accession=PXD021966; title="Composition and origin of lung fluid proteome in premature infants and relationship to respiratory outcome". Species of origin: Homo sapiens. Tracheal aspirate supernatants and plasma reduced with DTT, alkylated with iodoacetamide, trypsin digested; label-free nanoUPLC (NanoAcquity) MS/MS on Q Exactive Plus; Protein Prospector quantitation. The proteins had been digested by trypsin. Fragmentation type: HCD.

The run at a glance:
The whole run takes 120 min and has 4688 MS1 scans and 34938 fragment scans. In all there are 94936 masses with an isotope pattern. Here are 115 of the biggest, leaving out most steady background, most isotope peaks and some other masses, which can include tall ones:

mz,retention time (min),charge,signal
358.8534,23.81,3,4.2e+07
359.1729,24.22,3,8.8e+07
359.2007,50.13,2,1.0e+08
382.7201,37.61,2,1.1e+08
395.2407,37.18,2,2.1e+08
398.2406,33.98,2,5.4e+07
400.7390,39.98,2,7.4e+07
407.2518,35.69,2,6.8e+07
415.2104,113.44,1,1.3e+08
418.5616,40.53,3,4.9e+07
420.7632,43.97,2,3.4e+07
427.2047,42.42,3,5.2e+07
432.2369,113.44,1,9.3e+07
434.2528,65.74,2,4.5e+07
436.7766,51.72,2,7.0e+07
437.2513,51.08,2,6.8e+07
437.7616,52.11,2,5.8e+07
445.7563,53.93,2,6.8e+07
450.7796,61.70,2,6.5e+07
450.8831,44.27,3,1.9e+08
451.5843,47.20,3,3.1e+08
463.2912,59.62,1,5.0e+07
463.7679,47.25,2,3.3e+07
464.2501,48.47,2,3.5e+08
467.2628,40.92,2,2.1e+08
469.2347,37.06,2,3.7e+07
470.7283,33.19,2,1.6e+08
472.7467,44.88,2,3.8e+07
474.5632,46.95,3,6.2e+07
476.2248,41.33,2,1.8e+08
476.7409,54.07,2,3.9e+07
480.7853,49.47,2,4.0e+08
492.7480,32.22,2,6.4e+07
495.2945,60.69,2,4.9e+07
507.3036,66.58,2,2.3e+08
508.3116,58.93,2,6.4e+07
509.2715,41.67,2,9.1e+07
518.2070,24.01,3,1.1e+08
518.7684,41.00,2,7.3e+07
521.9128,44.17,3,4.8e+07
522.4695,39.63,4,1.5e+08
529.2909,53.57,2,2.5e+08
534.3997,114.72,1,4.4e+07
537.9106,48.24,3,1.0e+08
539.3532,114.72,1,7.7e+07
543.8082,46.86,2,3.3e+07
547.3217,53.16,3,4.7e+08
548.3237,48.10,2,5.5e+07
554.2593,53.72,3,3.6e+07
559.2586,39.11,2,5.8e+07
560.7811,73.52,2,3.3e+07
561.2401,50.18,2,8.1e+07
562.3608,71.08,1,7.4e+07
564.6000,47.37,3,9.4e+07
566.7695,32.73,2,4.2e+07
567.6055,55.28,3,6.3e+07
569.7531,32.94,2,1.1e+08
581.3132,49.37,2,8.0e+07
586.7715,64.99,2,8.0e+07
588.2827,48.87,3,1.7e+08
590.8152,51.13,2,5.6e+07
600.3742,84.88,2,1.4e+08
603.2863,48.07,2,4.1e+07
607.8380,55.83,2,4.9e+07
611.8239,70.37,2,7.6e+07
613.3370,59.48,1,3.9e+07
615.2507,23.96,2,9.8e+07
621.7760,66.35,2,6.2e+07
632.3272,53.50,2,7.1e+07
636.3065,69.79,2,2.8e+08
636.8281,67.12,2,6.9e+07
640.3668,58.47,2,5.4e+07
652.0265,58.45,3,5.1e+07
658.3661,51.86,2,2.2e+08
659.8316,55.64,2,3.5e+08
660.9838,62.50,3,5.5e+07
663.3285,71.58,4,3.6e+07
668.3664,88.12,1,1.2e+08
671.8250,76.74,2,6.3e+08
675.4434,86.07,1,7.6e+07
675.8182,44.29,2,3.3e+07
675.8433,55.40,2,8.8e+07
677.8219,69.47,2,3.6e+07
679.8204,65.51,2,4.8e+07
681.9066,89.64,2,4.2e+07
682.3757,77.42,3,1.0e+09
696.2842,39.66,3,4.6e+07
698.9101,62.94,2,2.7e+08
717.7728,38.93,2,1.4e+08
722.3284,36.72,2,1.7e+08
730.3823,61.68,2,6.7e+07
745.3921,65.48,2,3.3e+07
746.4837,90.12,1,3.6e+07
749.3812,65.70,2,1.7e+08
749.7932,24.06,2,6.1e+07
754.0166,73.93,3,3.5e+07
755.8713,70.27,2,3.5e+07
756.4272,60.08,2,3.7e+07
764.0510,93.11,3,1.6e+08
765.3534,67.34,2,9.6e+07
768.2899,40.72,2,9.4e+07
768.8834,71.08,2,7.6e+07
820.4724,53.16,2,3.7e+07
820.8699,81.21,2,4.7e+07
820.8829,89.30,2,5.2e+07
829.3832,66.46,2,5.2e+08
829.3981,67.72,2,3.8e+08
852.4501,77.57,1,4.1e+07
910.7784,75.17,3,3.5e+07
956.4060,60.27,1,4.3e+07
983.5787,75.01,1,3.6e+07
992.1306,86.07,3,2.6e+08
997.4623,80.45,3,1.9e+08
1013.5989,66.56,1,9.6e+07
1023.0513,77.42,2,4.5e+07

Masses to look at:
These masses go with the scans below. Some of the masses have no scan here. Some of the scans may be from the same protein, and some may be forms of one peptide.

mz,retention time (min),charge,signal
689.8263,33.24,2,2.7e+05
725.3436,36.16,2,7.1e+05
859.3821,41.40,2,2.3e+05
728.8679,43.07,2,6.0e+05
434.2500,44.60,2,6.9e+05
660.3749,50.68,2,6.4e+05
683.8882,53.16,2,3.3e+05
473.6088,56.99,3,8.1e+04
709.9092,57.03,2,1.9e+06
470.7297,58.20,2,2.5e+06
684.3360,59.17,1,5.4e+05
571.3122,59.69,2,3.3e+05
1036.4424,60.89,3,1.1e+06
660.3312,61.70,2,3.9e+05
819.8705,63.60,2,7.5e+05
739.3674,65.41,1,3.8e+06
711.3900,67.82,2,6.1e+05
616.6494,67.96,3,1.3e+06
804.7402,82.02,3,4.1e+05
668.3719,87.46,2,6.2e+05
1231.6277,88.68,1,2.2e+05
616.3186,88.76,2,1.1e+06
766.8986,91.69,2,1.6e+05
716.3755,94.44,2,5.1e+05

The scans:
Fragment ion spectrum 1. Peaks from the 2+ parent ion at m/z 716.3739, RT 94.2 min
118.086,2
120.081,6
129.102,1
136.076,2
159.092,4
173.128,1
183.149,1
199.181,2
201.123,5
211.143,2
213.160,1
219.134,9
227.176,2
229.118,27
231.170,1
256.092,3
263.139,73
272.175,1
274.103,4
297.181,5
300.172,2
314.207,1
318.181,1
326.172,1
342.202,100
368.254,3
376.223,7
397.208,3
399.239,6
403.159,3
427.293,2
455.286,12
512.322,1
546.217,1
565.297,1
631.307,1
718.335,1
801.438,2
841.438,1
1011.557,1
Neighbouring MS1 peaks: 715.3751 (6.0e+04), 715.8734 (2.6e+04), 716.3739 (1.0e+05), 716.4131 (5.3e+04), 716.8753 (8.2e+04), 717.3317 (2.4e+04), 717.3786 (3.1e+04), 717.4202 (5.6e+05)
Interpretation: DGTFPLPIGESVTV, very likely
Protein: Intercellular adhesion molecule 1 (ICAM1, P05362)
Interpreted peaks: 118.086: y1 | 120.081: imm F | 201.123: y2-H2O | 219.134: y2 | 256.092: b3-H2O | 274.103: b3 | 403.159: b4-H2O | 631.307: b6 | 801.438: y8 | 841.438: b8 | 1011.557: y10

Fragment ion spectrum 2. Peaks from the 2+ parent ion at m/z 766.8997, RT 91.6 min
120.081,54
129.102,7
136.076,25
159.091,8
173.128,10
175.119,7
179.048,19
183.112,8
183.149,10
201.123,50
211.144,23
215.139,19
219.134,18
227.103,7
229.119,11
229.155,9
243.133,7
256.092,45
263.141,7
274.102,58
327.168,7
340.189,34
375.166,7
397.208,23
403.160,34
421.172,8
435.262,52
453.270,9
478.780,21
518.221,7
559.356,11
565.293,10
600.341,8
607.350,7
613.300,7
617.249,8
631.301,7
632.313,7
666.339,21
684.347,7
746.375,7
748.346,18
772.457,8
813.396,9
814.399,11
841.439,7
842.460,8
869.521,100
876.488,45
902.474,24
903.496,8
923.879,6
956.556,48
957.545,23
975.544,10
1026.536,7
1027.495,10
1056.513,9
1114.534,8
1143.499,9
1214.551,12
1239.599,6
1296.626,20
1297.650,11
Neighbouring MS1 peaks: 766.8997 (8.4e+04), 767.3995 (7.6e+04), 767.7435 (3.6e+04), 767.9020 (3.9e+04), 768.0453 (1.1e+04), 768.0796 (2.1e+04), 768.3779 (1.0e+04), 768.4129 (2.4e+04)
Relative to scan 1, the neutral mass is about 101.05 Da heavier. Recurring here: that scan's b3, b6 and b8. Shifted by that mass: that scan's y1 to 219.134 (y2 here), y8 to 902.474 (y9 here).
Interpretation: DGTFPLPIGESVTVT, near certain
Protein: Intercellular adhesion molecule 1 (ICAM1, P05362)
Interpreted peaks: 120.081: imm F | 201.123: y2-H2O | 219.134: y2 | 256.092: b3-H2O | 274.102: b3 | 397.208: internal-PIGE | 403.160: b4-H2O | 421.172: b4 | 518.221: b5 | 613.300: b6-H2O | 631.301: b6 | 841.439: b8 | 902.474: y9 | 1027.495: b10 | 1114.534: b11 | 1296.626: b13-H2O

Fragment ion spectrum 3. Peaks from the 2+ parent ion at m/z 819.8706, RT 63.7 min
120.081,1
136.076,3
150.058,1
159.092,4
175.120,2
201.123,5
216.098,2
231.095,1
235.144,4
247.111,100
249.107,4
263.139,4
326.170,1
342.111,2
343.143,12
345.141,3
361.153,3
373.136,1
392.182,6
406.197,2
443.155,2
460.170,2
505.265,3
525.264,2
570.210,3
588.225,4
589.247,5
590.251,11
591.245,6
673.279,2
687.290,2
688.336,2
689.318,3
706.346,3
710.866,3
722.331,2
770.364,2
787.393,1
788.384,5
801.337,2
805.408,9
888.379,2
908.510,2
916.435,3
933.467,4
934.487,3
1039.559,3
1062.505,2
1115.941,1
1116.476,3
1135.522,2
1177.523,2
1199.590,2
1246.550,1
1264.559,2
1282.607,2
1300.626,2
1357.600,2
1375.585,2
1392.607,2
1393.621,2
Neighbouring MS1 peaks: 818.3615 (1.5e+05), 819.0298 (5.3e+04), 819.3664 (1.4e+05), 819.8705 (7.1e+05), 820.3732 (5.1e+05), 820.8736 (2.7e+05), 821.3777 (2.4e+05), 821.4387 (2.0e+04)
Interpretation: VYELSNVQEDSQPM, near certain
Protein: Intercellular adhesion molecule 1 (ICAM1, P05362)
Interpreted peaks: 136.076: imm Y | 150.058: y1 | 201.123: internal-LS | 216.098: internal-SQ | 235.144: a2 | 247.111: y2 | 263.139: b2 | 373.136: internal-QED | 392.182: b3 | 406.197: internal-YEL | 460.170: internal-QEDS | 505.265: b4 | 688.336: b6-H2O | 689.318: b6-NH3 | 706.346: b6 | 787.393: b7-H2O | 788.384: b7-NH3 | 805.408: b7 | 916.435: b8-NH3 | 933.467: b8 | 1062.505: b9 | 1177.523: b10 | 1246.550: b11-H2O | 1264.559: b11 | 1375.585: b12-NH3

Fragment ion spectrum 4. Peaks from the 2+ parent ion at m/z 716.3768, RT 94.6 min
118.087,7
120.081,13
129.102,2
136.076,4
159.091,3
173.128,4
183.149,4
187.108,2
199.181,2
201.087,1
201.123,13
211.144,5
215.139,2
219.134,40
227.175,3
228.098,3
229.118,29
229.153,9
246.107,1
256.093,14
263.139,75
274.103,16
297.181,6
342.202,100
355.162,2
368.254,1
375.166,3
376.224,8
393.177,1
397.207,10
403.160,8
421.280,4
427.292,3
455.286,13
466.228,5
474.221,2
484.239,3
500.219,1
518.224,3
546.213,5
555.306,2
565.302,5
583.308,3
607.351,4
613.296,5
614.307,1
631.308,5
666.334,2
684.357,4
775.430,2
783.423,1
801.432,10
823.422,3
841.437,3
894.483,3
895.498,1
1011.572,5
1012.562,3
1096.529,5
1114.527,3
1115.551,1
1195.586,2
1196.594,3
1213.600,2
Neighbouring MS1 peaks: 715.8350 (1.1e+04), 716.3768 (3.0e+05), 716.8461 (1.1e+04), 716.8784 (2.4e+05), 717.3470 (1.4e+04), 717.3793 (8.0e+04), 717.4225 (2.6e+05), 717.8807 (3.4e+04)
Same precursor as scan 1 and at about the same time. Shared peaks include that scan's b3, b6, b8, y1, y2, y8 and y10.
Interpretation: DGTFPLPIGESVTV, near certain
Protein: Intercellular adhesion molecule 1 (ICAM1, P05362)
Interpreted peaks: 118.087: y1 | 120.081: imm F | 201.123: y2-H2O | 219.134: y2 | 246.107: a3 | 256.093: b3-H2O | 274.103: b3 | 397.207: internal-PIGE | 403.160: b4-H2O | 421.280: internal-PLPI | 484.239: internal-PIGES | 500.219: b5-H2O | 518.224: b5 | 583.308: internal-PIGESV | 613.296: b6-H2O | 631.308: b6 | 783.423: y8-H2O | 801.432: y8 | 823.422: b8-H2O | 841.437: b8 | 1011.572: y10 | 1096.529: b11-H2O | 1114.527: b11 | 1195.586: b12-H2O | 1196.594: b12-H2O+i | 1213.600: b12

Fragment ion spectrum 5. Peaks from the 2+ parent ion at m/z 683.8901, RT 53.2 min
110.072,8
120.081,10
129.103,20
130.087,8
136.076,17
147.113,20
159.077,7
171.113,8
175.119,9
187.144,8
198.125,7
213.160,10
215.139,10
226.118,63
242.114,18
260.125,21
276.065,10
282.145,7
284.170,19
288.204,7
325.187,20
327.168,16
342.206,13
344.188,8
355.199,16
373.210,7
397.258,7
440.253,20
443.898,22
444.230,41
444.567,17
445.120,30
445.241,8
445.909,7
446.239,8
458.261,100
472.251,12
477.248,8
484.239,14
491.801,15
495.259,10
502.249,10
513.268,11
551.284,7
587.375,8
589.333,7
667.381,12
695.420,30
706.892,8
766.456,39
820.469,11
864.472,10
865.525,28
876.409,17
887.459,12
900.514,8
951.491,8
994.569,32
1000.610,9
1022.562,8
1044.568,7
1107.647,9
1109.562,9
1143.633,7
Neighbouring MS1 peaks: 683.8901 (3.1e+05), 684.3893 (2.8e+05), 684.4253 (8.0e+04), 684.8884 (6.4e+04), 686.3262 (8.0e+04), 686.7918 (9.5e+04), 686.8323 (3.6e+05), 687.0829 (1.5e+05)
Interpretation: SATLEVAGQLIHK, near certain
Protein: Intercellular adhesion molecule 1 (ICAM1, P05362)
Interpreted peaks: 110.072: imm H | 129.103: y1-H2O | 130.087: y1-NH3 | 147.113: y1 | 159.077: b2 | 242.114: b3-H2O | 260.125: b3 | 284.170: y2 | 355.199: b4-H2O | 373.210: b4 | 397.258: y3 | 484.239: b5-H2O | 502.249: b5 | 695.420: y6 | 766.456: y7 | 865.525: y8 | 994.569: y9 | 1107.647: y10

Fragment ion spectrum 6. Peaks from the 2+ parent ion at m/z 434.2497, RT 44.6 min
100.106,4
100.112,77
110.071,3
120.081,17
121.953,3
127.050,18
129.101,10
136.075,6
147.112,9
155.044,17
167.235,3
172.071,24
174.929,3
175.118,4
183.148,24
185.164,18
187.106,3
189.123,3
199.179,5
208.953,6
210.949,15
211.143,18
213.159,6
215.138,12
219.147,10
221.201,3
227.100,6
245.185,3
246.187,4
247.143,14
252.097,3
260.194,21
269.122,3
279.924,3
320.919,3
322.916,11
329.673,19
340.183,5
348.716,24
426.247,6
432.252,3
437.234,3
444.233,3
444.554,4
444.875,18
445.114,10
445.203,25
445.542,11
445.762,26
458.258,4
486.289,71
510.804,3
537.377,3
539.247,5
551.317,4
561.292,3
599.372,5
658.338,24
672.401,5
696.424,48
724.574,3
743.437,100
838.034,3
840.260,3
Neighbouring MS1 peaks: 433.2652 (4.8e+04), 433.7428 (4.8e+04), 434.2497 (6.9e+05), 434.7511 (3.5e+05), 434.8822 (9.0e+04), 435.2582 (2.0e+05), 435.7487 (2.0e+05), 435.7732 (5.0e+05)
Interpretation: GNPLPELK, near certain
Protein: Intercellular adhesion molecule 1 (ICAM1, P05362)
Interpreted peaks: 129.101: y1-H2O | 147.112: y1 | 155.044: b2-NH3 | 172.071: b2 | 252.097: b3-NH3 | 260.194: y2 | 269.122: b3 | 340.183: internal-LPE | 348.716: y6^2 | 437.234: internal-PLPE | 486.289: y4 | 599.372: y5 | 696.424: y6

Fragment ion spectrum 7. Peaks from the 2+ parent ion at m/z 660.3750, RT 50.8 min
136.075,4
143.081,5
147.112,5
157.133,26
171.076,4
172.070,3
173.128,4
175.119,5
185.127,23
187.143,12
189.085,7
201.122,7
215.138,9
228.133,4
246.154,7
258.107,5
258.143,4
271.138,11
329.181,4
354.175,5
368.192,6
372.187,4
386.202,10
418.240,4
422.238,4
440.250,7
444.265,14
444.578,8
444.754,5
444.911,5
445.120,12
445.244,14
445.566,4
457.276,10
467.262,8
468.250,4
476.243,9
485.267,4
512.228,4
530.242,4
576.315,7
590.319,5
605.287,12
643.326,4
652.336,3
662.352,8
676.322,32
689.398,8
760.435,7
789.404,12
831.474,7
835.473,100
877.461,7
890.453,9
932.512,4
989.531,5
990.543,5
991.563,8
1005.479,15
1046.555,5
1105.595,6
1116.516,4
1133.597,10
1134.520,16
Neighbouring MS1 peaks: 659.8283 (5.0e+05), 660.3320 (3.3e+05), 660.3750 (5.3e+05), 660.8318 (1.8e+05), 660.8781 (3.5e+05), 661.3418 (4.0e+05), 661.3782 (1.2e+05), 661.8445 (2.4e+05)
Interpretation: TLNGVPAQPLGPR, near certain
Protein: Intercellular adhesion molecule 1 (ICAM1, P05362)
Interpreted peaks: 175.119: y1 | 187.143: a2 | 215.138: b2 | 271.138: internal-NGV | 329.181: b3 | 368.192: b4-H2O | 386.202: b4 | 418.240: y8^2 | 457.276: a5 | 467.262: b5-H2O | 468.250: b5-NH3 | 485.267: b5 | 835.473: y8 | 991.563: b10 | 1105.595: y11

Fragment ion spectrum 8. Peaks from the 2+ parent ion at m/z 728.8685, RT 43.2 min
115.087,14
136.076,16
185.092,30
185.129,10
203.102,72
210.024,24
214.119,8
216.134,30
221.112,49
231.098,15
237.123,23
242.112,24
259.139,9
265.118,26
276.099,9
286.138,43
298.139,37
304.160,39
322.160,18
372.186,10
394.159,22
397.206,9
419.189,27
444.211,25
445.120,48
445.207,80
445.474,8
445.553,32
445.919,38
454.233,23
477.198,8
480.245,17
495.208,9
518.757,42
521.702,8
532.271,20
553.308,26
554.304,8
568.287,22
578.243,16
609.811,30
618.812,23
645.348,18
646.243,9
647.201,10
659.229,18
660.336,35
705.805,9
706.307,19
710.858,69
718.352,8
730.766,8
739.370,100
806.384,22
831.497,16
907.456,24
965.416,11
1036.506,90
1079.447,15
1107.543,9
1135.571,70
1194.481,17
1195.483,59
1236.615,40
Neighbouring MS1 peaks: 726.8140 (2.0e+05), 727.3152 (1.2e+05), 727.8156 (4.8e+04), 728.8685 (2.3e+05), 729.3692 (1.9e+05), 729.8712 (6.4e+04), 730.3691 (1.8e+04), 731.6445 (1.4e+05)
Interpretation: REPAVGEPAEVTTT, near certain
Protein: Intercellular adhesion molecule 1 (ICAM1, P05362)
Interpreted peaks: 203.102: y2-H2O | 221.112: y2 | 286.138: internal-VGE | 298.139: internal-EPA | 322.160: y3 | 397.206: internal-EPAV | 454.233: b4 | 518.757: b10^2 | 553.308: b5 | 568.287: b11^2 | 609.811: b12-H2O^2 | 618.812: b12^2 | 660.336: b13-H2O^2 | 718.352: y7 | 739.370: b7 | 907.456: b9 | 1036.506: b10 | 1135.571: b11 | 1236.615: b12

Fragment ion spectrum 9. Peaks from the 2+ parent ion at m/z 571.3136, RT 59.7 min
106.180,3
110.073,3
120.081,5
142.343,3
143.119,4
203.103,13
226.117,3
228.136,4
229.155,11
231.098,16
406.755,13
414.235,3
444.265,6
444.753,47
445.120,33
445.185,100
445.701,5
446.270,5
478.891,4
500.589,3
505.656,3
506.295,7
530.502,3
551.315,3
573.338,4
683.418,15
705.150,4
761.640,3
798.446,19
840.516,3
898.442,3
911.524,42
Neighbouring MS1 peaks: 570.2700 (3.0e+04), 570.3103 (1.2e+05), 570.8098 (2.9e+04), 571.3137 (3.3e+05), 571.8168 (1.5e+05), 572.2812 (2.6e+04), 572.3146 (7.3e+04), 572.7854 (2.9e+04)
Interpretation: TELDLRPQGL, likely
Protein: Intercellular adhesion molecule 1 (ICAM1, P05362), if the peptide is right
Interpreted peaks: 203.103: a2 | 231.098: b2 | 414.235: y4 | 683.418: y6 | 798.446: y7 | 911.524: y8

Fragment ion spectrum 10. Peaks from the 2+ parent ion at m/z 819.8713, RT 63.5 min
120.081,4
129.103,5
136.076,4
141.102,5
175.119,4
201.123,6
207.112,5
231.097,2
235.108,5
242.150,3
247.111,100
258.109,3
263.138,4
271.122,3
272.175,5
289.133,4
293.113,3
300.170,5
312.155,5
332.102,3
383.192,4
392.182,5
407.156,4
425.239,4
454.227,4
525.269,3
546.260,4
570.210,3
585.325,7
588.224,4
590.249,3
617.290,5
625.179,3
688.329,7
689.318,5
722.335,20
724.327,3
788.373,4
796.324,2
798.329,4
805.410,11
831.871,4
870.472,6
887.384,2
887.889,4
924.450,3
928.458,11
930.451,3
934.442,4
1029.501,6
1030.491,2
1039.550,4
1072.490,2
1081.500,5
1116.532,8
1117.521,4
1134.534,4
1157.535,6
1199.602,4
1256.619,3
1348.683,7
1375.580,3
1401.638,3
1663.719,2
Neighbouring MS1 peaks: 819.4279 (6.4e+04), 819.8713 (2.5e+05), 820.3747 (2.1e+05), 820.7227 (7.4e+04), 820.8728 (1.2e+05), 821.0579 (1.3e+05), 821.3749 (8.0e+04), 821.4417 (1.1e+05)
Same precursor as scan 3 and at about the same time. Recurring here: scan 3's b2, b3, b7 and y2.
Interpretation: VYELSNVQEDSQPM, likely
Protein: Intercellular adhesion molecule 1 (ICAM1, P05362), if the peptide is right
Interpreted peaks: 136.076: imm Y | 247.111: y2 | 263.138: b2 | 392.182: b3 | 688.329: b6-H2O | 689.318: b6-NH3 | 788.373: b7-NH3 | 805.410: b7 | 1375.580: b12-NH3

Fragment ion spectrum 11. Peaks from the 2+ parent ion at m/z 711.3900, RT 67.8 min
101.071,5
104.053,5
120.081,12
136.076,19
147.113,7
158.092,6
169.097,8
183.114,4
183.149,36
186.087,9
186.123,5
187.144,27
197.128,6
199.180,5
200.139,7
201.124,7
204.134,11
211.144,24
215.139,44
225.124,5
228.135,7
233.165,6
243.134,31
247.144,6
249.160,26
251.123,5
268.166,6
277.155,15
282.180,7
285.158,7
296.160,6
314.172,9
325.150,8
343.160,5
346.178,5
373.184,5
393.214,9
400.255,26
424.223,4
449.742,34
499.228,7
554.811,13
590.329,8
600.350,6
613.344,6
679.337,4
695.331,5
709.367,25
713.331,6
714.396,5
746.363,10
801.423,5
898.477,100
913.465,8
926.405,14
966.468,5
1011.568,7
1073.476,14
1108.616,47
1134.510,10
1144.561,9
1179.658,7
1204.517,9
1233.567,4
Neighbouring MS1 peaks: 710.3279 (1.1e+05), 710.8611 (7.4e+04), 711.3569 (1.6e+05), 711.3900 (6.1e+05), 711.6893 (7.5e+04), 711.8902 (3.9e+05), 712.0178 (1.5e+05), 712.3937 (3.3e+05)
Interpretation: ELAPLPSWQPVGK, near certain
Protein: Intercellular adhesion molecule 1 (ICAM1, P05362)
Interpreted peaks: 101.071: imm Q | 147.113: y1 | 169.097: internal-AP | 183.149: internal-PL-CO | 186.123: y2-H2O | 197.128: internal-PV | 204.134: y2 | 211.144: internal-PL | 215.139: a2 | 225.124: b2-H2O | 243.134: b2 | 282.180: internal-LAP | 296.160: b3-H2O | 314.172: b3 | 393.214: b4-H2O | 400.255: y4 | 449.742: y8^2 | 499.228: internal-PSWQ | 554.811: y10^2 | 590.329: y11^2 | 709.367: internal-PLPSWQ | 714.396: y6 | 801.423: y7 | 898.477: y8 | 1011.568: y9 | 1108.616: y10 | 1179.658: y11

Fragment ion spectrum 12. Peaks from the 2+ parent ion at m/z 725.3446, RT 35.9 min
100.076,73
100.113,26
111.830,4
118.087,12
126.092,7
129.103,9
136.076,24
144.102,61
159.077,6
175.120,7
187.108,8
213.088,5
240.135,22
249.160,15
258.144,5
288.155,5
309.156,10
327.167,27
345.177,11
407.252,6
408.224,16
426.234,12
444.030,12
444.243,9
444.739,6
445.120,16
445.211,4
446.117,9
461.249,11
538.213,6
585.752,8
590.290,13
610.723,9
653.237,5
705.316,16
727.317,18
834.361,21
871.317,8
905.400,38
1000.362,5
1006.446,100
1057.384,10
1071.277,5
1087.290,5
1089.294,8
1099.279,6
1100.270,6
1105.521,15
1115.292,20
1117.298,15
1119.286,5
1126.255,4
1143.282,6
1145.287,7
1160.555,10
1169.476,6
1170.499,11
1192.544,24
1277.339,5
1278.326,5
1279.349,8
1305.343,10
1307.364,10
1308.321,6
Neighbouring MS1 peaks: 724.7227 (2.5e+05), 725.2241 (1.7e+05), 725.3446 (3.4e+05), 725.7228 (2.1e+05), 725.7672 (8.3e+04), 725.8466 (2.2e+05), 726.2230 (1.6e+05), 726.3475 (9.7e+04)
Interpretation: ASVSVTAEDEGTQR, near certain
Protein: Intercellular adhesion molecule 1 (ICAM1, P05362)
Interpreted peaks: 159.077: b2 | 175.120: y1 | 240.135: b3-H2O | 258.144: b3 | 288.155: internal-SVT | 327.167: b4-H2O | 345.177: b4 | 426.234: b5-H2O | 444.243: b5 | 461.249: y4 | 590.290: y5 | 705.316: y6 | 834.361: y7 | 905.400: y8 | 1006.446: y9 | 1105.521: y10 | 1192.544: y11

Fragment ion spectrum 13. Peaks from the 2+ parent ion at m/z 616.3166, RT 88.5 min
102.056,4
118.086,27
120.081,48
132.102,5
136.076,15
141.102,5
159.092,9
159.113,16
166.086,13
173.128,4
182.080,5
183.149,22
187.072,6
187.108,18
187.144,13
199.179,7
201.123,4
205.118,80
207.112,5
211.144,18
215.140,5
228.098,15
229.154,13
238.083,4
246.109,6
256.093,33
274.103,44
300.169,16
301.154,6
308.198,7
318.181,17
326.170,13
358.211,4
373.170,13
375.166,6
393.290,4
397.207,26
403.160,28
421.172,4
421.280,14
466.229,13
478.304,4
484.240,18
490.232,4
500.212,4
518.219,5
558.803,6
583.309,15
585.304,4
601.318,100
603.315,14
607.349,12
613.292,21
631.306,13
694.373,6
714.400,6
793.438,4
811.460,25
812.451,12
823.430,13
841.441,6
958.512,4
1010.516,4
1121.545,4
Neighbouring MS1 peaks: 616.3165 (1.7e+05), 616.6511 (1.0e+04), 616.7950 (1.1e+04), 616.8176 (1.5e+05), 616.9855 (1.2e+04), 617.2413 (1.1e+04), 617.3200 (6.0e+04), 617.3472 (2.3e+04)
Compared with scan 1, the neutral mass is about 200.11 Da lighter. Recurring here: scan 1's b3, b6, b8 and y1. Moved by the same mass: that scan's y8 to 601.318 (y6 here), y10 to 811.460 (y8 here).
Interpretation: DGTFPLPIGESV, near certain
Protein: Intercellular adhesion molecule 1 (ICAM1, P05362)
Interpreted peaks: 102.056: imm E | 118.086: y1 | 120.081: imm F | 183.149: internal-PL-CO | 187.072: internal-GE | 187.108: y2-H2O | 205.118: y2 | 211.144: internal-PL | 246.109: a3 | 256.093: b3-H2O | 274.103: b3 | 308.198: internal-PLP | 358.211: internal-FPL | 373.170: y4-H2O | 397.207: internal-PIGE | 403.160: b4-H2O | 421.172: b4 | 421.280: internal-PLPI | 478.304: internal-PLPIG | 484.240: internal-PIGES | 490.232: a5 | 500.212: b5-H2O | 518.219: b5 | 583.309: y6-H2O | 601.318: y6 | 603.315: a6 | 613.292: b6-H2O | 631.306: b6 | 714.400: y7 | 793.438: y8-H2O | 811.460: y8 | 823.430: b8-H2O | 841.441: b8 | 958.512: y9

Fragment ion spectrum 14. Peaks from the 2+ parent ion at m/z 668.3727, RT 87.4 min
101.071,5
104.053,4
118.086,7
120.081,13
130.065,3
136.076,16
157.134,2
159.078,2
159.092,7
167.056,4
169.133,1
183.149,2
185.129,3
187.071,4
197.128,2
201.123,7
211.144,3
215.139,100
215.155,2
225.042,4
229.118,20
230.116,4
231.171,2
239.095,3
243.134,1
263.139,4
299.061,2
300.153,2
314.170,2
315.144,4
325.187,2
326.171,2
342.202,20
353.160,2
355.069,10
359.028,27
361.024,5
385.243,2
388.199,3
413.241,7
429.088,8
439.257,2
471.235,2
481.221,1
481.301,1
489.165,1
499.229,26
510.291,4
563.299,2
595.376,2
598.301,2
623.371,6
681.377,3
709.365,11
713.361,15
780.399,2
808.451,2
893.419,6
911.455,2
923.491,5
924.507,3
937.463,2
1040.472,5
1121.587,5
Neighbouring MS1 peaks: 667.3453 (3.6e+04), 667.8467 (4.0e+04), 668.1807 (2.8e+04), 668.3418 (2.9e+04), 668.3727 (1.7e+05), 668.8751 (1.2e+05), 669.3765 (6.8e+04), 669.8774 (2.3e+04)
Interpretation: VELAPLPSWQPV, near certain
Protein: Intercellular adhesion molecule 1 (ICAM1, P05362)
Interpreted peaks: 101.071: imm Q | 118.086: y1 | 157.134: internal-LA-CO | 159.092: imm W | 183.149: internal-PL-CO | 185.129: internal-LA | 197.128: y2-H2O | 201.123: a2 | 211.144: internal-PL | 215.139: y2 | 229.118: b2 | 243.134: internal-EL | 314.170: internal-ELA | 315.144: internal-WQ | 325.187: y3-H2O | 326.171: y3-NH3 | 342.202: b3 | 385.243: a4 | 413.241: b4 | 499.229: internal-PSWQ | 510.291: b5 | 598.301: y5-H2O | 623.371: b6 | 709.365: internal-PLPSWQ | 713.361: y6 | 923.491: y8

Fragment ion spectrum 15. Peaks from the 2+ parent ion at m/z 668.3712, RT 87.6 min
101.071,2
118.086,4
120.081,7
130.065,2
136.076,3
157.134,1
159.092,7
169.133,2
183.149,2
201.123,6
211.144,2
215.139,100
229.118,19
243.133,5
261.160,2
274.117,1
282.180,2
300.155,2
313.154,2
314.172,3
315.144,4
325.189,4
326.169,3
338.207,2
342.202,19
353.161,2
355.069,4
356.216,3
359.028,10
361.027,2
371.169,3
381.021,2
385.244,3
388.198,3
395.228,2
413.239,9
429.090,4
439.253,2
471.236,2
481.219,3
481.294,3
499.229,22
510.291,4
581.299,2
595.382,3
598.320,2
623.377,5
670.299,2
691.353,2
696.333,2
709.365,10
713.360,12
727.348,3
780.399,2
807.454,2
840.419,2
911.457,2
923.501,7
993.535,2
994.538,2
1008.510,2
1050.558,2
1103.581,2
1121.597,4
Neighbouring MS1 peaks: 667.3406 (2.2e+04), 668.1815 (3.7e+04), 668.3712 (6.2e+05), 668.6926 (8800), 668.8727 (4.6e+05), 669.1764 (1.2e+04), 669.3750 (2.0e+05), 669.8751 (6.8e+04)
Same precursor as scan 14 and at about the same time. The peaks in common include that scan's b3, b4, b5, b6, y1, y2, y6 and y8.
Interpretation: VELAPLPSWQPV, near certain
Protein: Intercellular adhesion molecule 1 (ICAM1, P05362)
Interpreted peaks: 101.071: imm Q | 118.086: y1 | 159.092: imm W | 183.149: internal-PL-CO | 201.123: a2 | 211.144: internal-PL | 215.139: y2 | 229.118: b2 | 243.133: internal-EL | 274.117: internal-SW | 282.180: internal-LAP | 314.172: internal-ELA | 315.144: internal-WQ | 325.189: y3-H2O | 326.169: y3-NH3 | 342.202: b3 | 353.161: internal-PSW-H2O | 371.169: internal-PSW | 385.244: a4 | 395.228: b4-H2O | 413.239: b4 | 499.229: internal-PSWQ | 510.291: b5 | 595.382: a6 | 623.377: b6 | 696.333: y6-NH3 | 709.365: internal-PLPSWQ | 713.360: y6 | 807.454: b8 | 923.501: y8 | 993.535: b9 | 994.538: y9 | 1103.581: b10-H2O | 1121.597: b10

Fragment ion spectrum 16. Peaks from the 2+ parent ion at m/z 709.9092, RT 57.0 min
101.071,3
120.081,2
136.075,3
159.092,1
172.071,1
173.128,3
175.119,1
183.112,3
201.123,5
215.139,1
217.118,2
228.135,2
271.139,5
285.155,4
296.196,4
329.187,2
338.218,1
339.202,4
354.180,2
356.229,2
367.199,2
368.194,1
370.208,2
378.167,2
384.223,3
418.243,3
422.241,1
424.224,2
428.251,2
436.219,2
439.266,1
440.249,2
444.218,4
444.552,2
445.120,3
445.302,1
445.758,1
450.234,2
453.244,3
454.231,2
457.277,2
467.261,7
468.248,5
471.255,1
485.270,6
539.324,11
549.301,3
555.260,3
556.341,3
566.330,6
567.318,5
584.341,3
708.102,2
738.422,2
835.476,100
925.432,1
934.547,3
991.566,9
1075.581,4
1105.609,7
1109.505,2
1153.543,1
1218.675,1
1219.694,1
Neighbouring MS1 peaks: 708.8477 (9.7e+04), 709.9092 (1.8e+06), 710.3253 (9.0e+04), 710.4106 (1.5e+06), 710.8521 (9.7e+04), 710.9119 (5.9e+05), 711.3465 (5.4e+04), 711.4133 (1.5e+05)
Compared with scan 7, the neutral mass is about 99.07 Da heavier. Shared peaks include scan 7's y1, y8, y8^2 and y11. Shifted by that mass: scan 7's b3 to 428.251 (b4 here), b4 to 485.270 (b5 here), b5 to 584.341 (b6 here).
Interpretation: VTLNGVPAQPLGPR, near certain
Protein: Intercellular adhesion molecule 1 (ICAM1, P05362)
Interpreted peaks: 101.071: imm Q | 172.071: internal-NG | 173.128: a2 | 175.119: y1 | 183.112: b2-H2O | 201.123: b2 | 215.139: internal-TL | 228.135: internal-LN | 271.139: internal-NGV | 285.155: internal-LNG | 296.196: b3-H2O | 329.187: y3 | 339.202: internal-QPL | 368.194: internal-NGVP | 384.223: internal-LNGV | 418.243: y8^2 | 428.251: b4 | 457.277: a5 | 467.261: b5-H2O | 468.248: b5-NH3 | 485.270: b5 | 539.324: y5 | 556.341: a6 | 566.330: b6-H2O | 567.318: b6-NH3 | 584.341: b6 | 738.422: y7 | 835.476: y8 | 934.547: y9 | 991.566: y10 | 1105.609: y11

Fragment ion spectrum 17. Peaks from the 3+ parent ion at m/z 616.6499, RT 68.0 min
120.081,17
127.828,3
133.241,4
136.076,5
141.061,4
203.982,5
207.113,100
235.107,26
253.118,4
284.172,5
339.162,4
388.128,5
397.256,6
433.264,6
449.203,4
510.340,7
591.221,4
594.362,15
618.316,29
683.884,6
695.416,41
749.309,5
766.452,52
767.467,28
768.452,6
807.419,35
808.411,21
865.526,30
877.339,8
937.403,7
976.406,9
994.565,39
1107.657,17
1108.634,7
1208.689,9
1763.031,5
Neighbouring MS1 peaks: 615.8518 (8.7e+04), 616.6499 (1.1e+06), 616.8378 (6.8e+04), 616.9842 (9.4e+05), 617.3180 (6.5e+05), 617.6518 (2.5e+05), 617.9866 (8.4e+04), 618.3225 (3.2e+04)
Relative to scan 5, the neutral mass is about 481.16 Da heavier. The peaks in common include that scan's y2, y3, y6, y7, y8, y9 and y10.
Interpretation: SFSC[+57.0215]SATLEVAGQLIHK, near certain
Protein: Intercellular adhesion molecule 1 (ICAM1, P05362)
Interpreted peaks: 120.081: imm F | 207.113: a2 | 235.107: b2 | 284.172: y2 | 397.256: y3 | 433.264: y8^2 | 510.340: y4 | 683.884: y13^2 | 695.416: y6 | 766.452: y7 | 807.419: y15^2 | 865.526: y8 | 994.565: y9 | 1107.657: y10 | 1208.689: y11

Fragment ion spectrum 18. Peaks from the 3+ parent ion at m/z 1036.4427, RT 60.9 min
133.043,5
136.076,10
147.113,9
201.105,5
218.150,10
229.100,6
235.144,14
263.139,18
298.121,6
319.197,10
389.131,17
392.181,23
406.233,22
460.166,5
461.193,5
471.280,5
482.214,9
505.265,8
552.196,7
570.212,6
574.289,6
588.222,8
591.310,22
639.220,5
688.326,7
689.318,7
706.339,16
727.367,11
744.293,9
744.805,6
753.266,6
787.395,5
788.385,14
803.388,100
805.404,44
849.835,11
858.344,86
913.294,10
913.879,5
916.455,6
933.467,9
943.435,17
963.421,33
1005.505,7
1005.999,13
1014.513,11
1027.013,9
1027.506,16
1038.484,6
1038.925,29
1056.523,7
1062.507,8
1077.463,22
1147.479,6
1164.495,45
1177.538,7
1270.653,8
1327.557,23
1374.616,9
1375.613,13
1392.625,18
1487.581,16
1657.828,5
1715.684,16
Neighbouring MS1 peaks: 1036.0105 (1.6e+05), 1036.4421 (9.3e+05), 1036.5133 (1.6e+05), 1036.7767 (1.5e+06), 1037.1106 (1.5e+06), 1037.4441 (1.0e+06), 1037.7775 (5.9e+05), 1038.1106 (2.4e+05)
Against scan 3, the neutral mass is about 1468.58 Da heavier. Recurring here: that scan's b2, b3, b4, b6, b7, b8, b9 and b10. Moved by the same mass: scan 3's y2 to 1715.684 (y15 here).
Interpretation: VYELSNVQEDSQPMC[+57.0215]YSNC[+57.0215]PDGQSTAK, near certain
Protein: Intercellular adhesion molecule 1 (ICAM1, P05362)
Interpreted peaks: 133.043: imm C(cam) | 136.076: imm Y | 147.113: y1 | 201.105: internal-PM-CO | 218.150: y2 | 229.100: internal-PM | 235.144: a2 | 263.139: b2 | 319.197: y3 | 389.131: internal-PMC[+57.0215] | 392.181: b3 | 406.233: y4 | 460.166: internal-QEDS | 482.214: y9^2 | 505.265: b4 | 552.196: internal-PMC[+57.0215]Y | 574.289: b5-H2O | 591.310: y6 | 688.326: b6-H2O | 689.318: b6-NH3 | 706.339: b6 | 744.293: y13^2 | 753.266: internal-PMC[+57.0215]YSN | 787.395: b7-H2O | 788.385: b7-NH3 | 803.388: y8 | 805.404: b7 | 849.835: y15-NH3^2 | 858.344: y15^2 | 933.467: b8 | 963.421: y9 | 1062.507: b9 | 1077.463: y10 | 1164.495: y11 | 1177.538: b10 | 1327.557: y12 | 1374.616: b12-H2O | 1375.613: b12-H2O+i | 1392.625: b12 | 1487.581: y13 | 1715.684: y15

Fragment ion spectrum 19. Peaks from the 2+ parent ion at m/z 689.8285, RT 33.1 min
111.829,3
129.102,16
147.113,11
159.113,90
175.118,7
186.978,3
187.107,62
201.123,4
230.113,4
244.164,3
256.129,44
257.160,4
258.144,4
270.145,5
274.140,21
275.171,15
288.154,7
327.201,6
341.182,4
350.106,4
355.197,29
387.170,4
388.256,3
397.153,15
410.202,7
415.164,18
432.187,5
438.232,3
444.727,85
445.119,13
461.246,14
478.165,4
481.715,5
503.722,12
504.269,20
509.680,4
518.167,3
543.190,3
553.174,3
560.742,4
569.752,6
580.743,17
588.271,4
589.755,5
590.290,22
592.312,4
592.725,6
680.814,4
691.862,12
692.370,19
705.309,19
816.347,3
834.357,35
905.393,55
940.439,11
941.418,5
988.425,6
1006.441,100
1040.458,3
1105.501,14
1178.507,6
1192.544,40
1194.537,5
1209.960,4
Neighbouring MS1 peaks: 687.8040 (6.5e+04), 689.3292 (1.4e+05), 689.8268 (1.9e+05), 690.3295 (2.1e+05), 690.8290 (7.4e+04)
Against scan 12, this peptide measures about 71.03 Da lighter. Shared peaks include that scan's y4, y5, y6, y7, y8, y9, y10 and y11. Moved by the same mass: scan 12's b3 to 187.107 (b2 here), b4 to 274.140 (b3 here).
Interpretation: SVSVTAEDEGTQR, near certain
Protein: Intercellular adhesion molecule 1 (ICAM1, P05362)
Interpreted peaks: 159.113: a2 | 175.118: y1 | 187.107: b2 | 201.123: internal-VT | 230.113: internal-TQ | 256.129: b3-H2O | 270.145: internal-SVT-H2O | 274.140: b3 | 288.154: internal-SVT | 355.197: b4-H2O | 461.246: y4 | 503.722: y9^2 | 590.290: y5 | 680.814: precursor-H2O^2 | 705.309: y6 | 816.347: y7-H2O | 834.357: y7 | 905.393: y8 | 988.425: y9-H2O | 1006.441: y9 | 1105.501: y10 | 1192.544: y11

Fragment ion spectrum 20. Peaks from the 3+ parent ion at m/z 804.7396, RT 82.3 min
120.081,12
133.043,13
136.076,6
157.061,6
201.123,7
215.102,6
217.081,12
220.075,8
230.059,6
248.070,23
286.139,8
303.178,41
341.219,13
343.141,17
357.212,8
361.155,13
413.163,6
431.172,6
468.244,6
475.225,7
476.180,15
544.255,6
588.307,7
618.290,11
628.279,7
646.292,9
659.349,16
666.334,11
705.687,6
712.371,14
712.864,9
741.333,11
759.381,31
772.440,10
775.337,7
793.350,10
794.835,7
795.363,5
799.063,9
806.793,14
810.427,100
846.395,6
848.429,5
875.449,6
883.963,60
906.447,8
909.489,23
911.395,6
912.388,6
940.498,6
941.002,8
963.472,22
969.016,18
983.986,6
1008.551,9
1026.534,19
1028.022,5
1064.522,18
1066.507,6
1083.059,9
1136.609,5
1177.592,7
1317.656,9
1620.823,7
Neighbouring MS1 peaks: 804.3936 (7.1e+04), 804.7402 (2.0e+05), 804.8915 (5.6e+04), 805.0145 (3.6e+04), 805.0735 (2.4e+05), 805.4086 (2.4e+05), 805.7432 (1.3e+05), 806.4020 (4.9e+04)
Interpretation: C[+57.0215]SLDGLFPVSEAQVHLALGDQR, near certain
Protein: Intercellular adhesion molecule 1 (ICAM1, P05362)
Interpreted peaks: 120.081: imm F | 133.043: a1 | 201.123: internal-SL | 217.081: internal-SE | 220.075: a2 | 230.059: b2-H2O | 248.070: b2 | 286.139: internal-LDG | 303.178: y2 | 343.141: b3-H2O | 361.155: b3 | 475.225: y4 | 476.180: b4 | 588.307: y5 | 618.290: a6 | 628.279: b6-H2O | 646.292: b6 | 659.349: y6 | 712.371: y13^2 | 772.440: y7 | 775.337: b7-H2O | 793.350: b7 | 799.063: precursor-NH3^3 | 810.427: y15^2 | 875.449: y16-NH3^2 | 883.963: y16^2 | 909.489: y8 | 940.498: y17^2 | 941.002: y17^2+i | 969.016: y18^2 | 1008.551: y9 | 1026.534: y19^2 | 1083.059: y20^2 | 1136.609: y10

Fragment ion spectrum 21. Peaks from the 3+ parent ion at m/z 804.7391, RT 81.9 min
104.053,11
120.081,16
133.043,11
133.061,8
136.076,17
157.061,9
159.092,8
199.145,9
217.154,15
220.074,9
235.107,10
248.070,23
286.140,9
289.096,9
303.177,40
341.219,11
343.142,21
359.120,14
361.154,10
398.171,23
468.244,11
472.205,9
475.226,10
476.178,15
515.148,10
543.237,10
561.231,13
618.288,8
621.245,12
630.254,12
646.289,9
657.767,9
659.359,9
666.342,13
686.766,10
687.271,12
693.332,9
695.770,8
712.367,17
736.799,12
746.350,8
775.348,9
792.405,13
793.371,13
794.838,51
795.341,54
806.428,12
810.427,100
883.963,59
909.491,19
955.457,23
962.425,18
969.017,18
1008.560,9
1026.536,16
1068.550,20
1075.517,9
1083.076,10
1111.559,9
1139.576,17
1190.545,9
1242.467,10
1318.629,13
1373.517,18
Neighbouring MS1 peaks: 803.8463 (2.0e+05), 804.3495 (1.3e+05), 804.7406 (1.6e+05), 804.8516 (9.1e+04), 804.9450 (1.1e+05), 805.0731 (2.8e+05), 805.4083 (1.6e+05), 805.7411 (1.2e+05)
The same precursor as scan 20 and at about the same time. Recurring here: scan 20's y8, y9, y13^2, y15^2, y16^2, y18^2, y19^2 and y20^2.
Interpretation: C[+57.0215]SLDGLFPVSEAQVHLALGDQR, near certain
Protein: Intercellular adhesion molecule 1 (ICAM1, P05362)
Interpreted peaks: 120.081: imm F | 133.043: a1 | 220.074: a2 | 248.070: b2 | 286.140: internal-LDG | 303.177: y2 | 343.142: b3-H2O | 361.154: b3 | 475.226: y4 | 476.178: b4 | 618.288: a6 | 646.289: b6 | 712.367: y13^2 | 775.348: b7-H2O | 810.427: y15^2 | 883.963: y16^2 | 909.491: y8 | 969.017: y18^2 | 1008.560: y9 | 1026.536: y19^2 | 1083.076: y20^2

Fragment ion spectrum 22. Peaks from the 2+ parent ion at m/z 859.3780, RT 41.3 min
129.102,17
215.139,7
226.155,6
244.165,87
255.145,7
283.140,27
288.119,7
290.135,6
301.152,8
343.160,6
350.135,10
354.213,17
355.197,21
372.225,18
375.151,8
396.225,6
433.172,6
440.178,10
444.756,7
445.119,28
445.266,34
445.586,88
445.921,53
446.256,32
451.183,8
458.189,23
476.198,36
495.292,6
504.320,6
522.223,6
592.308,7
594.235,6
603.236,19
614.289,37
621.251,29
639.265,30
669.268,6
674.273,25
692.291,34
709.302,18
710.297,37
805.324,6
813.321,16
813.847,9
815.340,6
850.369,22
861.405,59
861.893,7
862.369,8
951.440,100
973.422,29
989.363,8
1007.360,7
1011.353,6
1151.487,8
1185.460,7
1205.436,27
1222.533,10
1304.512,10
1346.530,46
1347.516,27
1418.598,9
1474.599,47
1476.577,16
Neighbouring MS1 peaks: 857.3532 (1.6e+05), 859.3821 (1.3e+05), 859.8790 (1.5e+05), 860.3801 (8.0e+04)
Interpretation: GGSVLVTC[+57.0215]STSC[+57.0215]DQPK, carrying a sodium ion in place of a proton (+21.982 Da) at an undetermined site, toss-up
Protein: Intercellular adhesion molecule 1 (ICAM1, P05362), if the peptide is right
Interpreted peaks: 129.102: y1-H2O | 226.155: y2-H2O | 244.165: y2 | 283.140: b4-H2O | 301.152: b4 | 354.213: y3-H2O | 355.197: y3-NH3 | 372.225: y3 | 396.225: b5-H2O | 495.292: b6-H2O | 594.235: y10-H2O^2 | 603.236: y10^2 | 669.268: y5 | 709.302: y12^2 | 850.369: precursor-H2O^2 | 861.405: b9 | 1205.436: y10 | 1304.512: y11 | 1346.530: b13 | 1474.599: b14

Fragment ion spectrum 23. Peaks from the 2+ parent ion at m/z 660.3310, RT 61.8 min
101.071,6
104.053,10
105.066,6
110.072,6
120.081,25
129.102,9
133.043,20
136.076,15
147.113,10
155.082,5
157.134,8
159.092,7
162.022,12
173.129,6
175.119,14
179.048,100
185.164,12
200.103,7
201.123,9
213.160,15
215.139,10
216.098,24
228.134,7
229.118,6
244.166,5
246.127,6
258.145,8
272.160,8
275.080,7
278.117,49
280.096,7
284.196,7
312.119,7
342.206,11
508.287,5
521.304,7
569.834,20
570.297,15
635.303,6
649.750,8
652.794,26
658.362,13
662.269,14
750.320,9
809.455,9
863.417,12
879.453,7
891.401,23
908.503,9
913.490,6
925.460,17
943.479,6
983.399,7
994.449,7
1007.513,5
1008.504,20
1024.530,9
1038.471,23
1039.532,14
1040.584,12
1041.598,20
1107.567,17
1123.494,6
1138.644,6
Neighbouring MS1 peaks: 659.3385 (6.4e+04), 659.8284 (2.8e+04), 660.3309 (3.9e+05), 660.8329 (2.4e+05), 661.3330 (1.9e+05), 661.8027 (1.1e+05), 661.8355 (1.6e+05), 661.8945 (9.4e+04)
Interpretation: VLEVDTQGTVVC[+57.0215], very likely
Protein: Intercellular adhesion molecule 1 (ICAM1, P05362)
Interpreted peaks: 101.071: imm Q | 133.043: imm C(cam) | 179.048: y1 | 185.164: a2 | 213.160: b2 | 258.145: internal-GTV | 278.117: y2 | 342.206: b3 | 925.460: b9-H2O | 943.479: b9 | 1024.530: b10-H2O

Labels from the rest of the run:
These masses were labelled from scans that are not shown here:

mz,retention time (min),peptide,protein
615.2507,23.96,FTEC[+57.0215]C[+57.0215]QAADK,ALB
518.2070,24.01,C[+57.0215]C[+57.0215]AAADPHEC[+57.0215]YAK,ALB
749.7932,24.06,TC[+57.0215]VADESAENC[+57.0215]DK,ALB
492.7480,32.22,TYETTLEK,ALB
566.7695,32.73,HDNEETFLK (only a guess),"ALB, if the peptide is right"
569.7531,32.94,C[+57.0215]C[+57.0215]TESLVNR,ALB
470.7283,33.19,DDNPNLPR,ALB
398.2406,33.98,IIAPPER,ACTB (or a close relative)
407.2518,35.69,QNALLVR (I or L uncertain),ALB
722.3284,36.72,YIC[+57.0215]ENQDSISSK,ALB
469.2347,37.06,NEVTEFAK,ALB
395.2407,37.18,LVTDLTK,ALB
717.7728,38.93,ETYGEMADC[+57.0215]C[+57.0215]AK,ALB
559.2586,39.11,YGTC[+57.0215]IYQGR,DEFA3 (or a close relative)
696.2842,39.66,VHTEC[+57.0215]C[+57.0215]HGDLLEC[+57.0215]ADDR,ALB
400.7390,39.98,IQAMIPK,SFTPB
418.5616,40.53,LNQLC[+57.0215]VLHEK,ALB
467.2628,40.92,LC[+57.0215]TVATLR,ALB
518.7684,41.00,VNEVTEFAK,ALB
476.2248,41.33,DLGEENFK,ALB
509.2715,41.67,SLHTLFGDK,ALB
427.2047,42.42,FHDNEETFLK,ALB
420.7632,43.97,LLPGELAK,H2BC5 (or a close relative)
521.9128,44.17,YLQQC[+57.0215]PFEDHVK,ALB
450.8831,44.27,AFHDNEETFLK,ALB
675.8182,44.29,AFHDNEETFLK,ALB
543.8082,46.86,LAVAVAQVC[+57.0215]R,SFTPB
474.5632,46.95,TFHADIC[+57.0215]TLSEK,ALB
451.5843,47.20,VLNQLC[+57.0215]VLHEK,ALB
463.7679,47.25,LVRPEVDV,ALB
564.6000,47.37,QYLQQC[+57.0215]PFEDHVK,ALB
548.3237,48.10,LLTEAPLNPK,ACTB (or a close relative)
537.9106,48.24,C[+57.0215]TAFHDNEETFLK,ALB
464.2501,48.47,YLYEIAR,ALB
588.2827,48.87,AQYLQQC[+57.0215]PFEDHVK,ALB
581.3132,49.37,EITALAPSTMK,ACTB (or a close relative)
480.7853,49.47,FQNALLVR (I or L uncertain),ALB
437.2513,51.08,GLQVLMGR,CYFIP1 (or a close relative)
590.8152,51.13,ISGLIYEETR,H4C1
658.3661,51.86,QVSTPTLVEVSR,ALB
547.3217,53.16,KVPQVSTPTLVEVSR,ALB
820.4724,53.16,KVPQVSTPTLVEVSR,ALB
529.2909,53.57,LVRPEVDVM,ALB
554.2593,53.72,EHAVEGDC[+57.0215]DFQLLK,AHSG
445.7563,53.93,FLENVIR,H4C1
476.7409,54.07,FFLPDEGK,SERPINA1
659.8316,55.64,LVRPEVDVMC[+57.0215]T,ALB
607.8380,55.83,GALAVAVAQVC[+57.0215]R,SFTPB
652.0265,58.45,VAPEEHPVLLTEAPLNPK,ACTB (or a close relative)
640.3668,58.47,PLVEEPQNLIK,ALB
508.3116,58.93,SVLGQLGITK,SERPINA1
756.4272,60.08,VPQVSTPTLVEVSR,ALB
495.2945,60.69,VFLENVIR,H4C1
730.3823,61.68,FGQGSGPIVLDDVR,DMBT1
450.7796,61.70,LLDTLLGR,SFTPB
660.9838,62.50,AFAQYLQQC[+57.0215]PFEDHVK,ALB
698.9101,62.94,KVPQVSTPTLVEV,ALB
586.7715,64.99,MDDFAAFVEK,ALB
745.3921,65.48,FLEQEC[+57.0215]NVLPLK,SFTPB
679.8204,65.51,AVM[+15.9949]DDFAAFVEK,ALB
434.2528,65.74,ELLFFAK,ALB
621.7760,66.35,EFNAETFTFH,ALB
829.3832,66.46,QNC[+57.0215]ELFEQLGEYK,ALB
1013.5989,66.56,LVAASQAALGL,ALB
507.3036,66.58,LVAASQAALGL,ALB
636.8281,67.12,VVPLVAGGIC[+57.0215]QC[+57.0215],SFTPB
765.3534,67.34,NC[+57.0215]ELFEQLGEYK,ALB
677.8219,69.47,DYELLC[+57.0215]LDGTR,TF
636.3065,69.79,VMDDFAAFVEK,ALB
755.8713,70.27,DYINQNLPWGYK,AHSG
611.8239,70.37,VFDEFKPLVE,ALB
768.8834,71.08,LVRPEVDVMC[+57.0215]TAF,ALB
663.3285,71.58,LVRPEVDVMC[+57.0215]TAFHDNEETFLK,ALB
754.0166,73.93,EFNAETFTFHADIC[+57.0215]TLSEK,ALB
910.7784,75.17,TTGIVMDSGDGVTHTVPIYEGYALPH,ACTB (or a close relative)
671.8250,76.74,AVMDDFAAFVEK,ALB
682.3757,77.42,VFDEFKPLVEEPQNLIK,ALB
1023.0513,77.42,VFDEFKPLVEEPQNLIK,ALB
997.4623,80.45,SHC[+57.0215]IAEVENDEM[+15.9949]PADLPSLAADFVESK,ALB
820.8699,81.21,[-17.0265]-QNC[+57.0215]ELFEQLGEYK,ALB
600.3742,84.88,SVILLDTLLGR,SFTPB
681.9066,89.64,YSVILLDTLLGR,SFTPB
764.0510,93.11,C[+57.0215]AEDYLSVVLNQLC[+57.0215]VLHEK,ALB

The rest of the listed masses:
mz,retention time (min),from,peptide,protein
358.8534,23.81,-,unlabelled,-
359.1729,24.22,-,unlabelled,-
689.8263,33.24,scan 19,SVSVTAEDEGTQR,ICAM1
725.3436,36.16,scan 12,ASVSVTAEDEGTQR,ICAM1
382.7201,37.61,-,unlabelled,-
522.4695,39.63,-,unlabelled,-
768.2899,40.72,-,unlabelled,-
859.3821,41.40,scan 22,GGSVLVTC[+57.0215]STSC[+57.0215]DQPK with a sodium ion in place of a proton (+21.982 Da); the site is not settled (only a guess),"ICAM1, if the peptide is right"
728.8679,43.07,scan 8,REPAVGEPAEVTTT,ICAM1
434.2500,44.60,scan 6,GNPLPELK,ICAM1
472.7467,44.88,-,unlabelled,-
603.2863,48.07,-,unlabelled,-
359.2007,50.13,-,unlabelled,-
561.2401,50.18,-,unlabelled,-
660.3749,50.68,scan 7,TLNGVPAQPLGPR,ICAM1
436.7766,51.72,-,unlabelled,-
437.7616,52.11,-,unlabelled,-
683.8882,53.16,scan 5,SATLEVAGQLIHK,ICAM1
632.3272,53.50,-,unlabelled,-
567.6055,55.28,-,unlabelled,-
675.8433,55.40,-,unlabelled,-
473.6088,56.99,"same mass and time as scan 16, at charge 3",VTLNGVPAQPLGPR,ICAM1
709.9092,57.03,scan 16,VTLNGVPAQPLGPR,ICAM1
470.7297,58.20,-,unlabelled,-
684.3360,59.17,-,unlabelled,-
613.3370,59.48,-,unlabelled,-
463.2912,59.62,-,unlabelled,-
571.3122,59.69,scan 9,TELDLRPQGL (uncertain),"ICAM1, if the peptide is right"
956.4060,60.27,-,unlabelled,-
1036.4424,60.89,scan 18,VYELSNVQEDSQPMC[+57.0215]YSNC[+57.0215]PDGQSTAK,ICAM1
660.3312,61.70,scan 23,VLEVDTQGTVVC[+57.0215],ICAM1
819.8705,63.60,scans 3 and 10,VYELSNVQEDSQPM,ICAM1
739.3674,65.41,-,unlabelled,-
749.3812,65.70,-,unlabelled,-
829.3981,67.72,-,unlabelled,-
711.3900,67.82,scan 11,ELAPLPSWQPVGK,ICAM1
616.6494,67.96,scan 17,SFSC[+57.0215]SATLEVAGQLIHK,ICAM1
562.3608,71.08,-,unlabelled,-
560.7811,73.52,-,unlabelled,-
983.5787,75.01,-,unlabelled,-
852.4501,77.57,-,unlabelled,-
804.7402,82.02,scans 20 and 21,C[+57.0215]SLDGLFPVSEAQVHLALGDQR,ICAM1
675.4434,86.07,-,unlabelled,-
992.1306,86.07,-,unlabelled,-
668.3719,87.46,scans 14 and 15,VELAPLPSWQPV,ICAM1
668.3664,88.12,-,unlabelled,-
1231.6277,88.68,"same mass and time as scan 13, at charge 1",DGTFPLPIGESV,ICAM1
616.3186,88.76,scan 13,DGTFPLPIGESV,ICAM1
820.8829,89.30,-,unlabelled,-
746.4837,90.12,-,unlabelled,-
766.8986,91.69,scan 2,DGTFPLPIGESVTVT,ICAM1
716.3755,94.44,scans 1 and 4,DGTFPLPIGESVTV,ICAM1
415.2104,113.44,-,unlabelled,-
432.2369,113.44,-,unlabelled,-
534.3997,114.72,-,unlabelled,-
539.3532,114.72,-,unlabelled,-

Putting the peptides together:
- Scans 1, 2, 3, 4, 5, 6, 7, 8, 11, 12, 13, 14, 15, 16, 17, 18, 19, 20, 21 and 23: 17 peptides of Intercellular adhesion molecule 1 (ICAM1, P05362). These scans cover residues 78-104, 116-129, 159-172, 226-258, 274-287, 340-353, 368-384, 423-430 and 434-448 of its 532 residues. Scans 9, 10 and 22 may belong here too.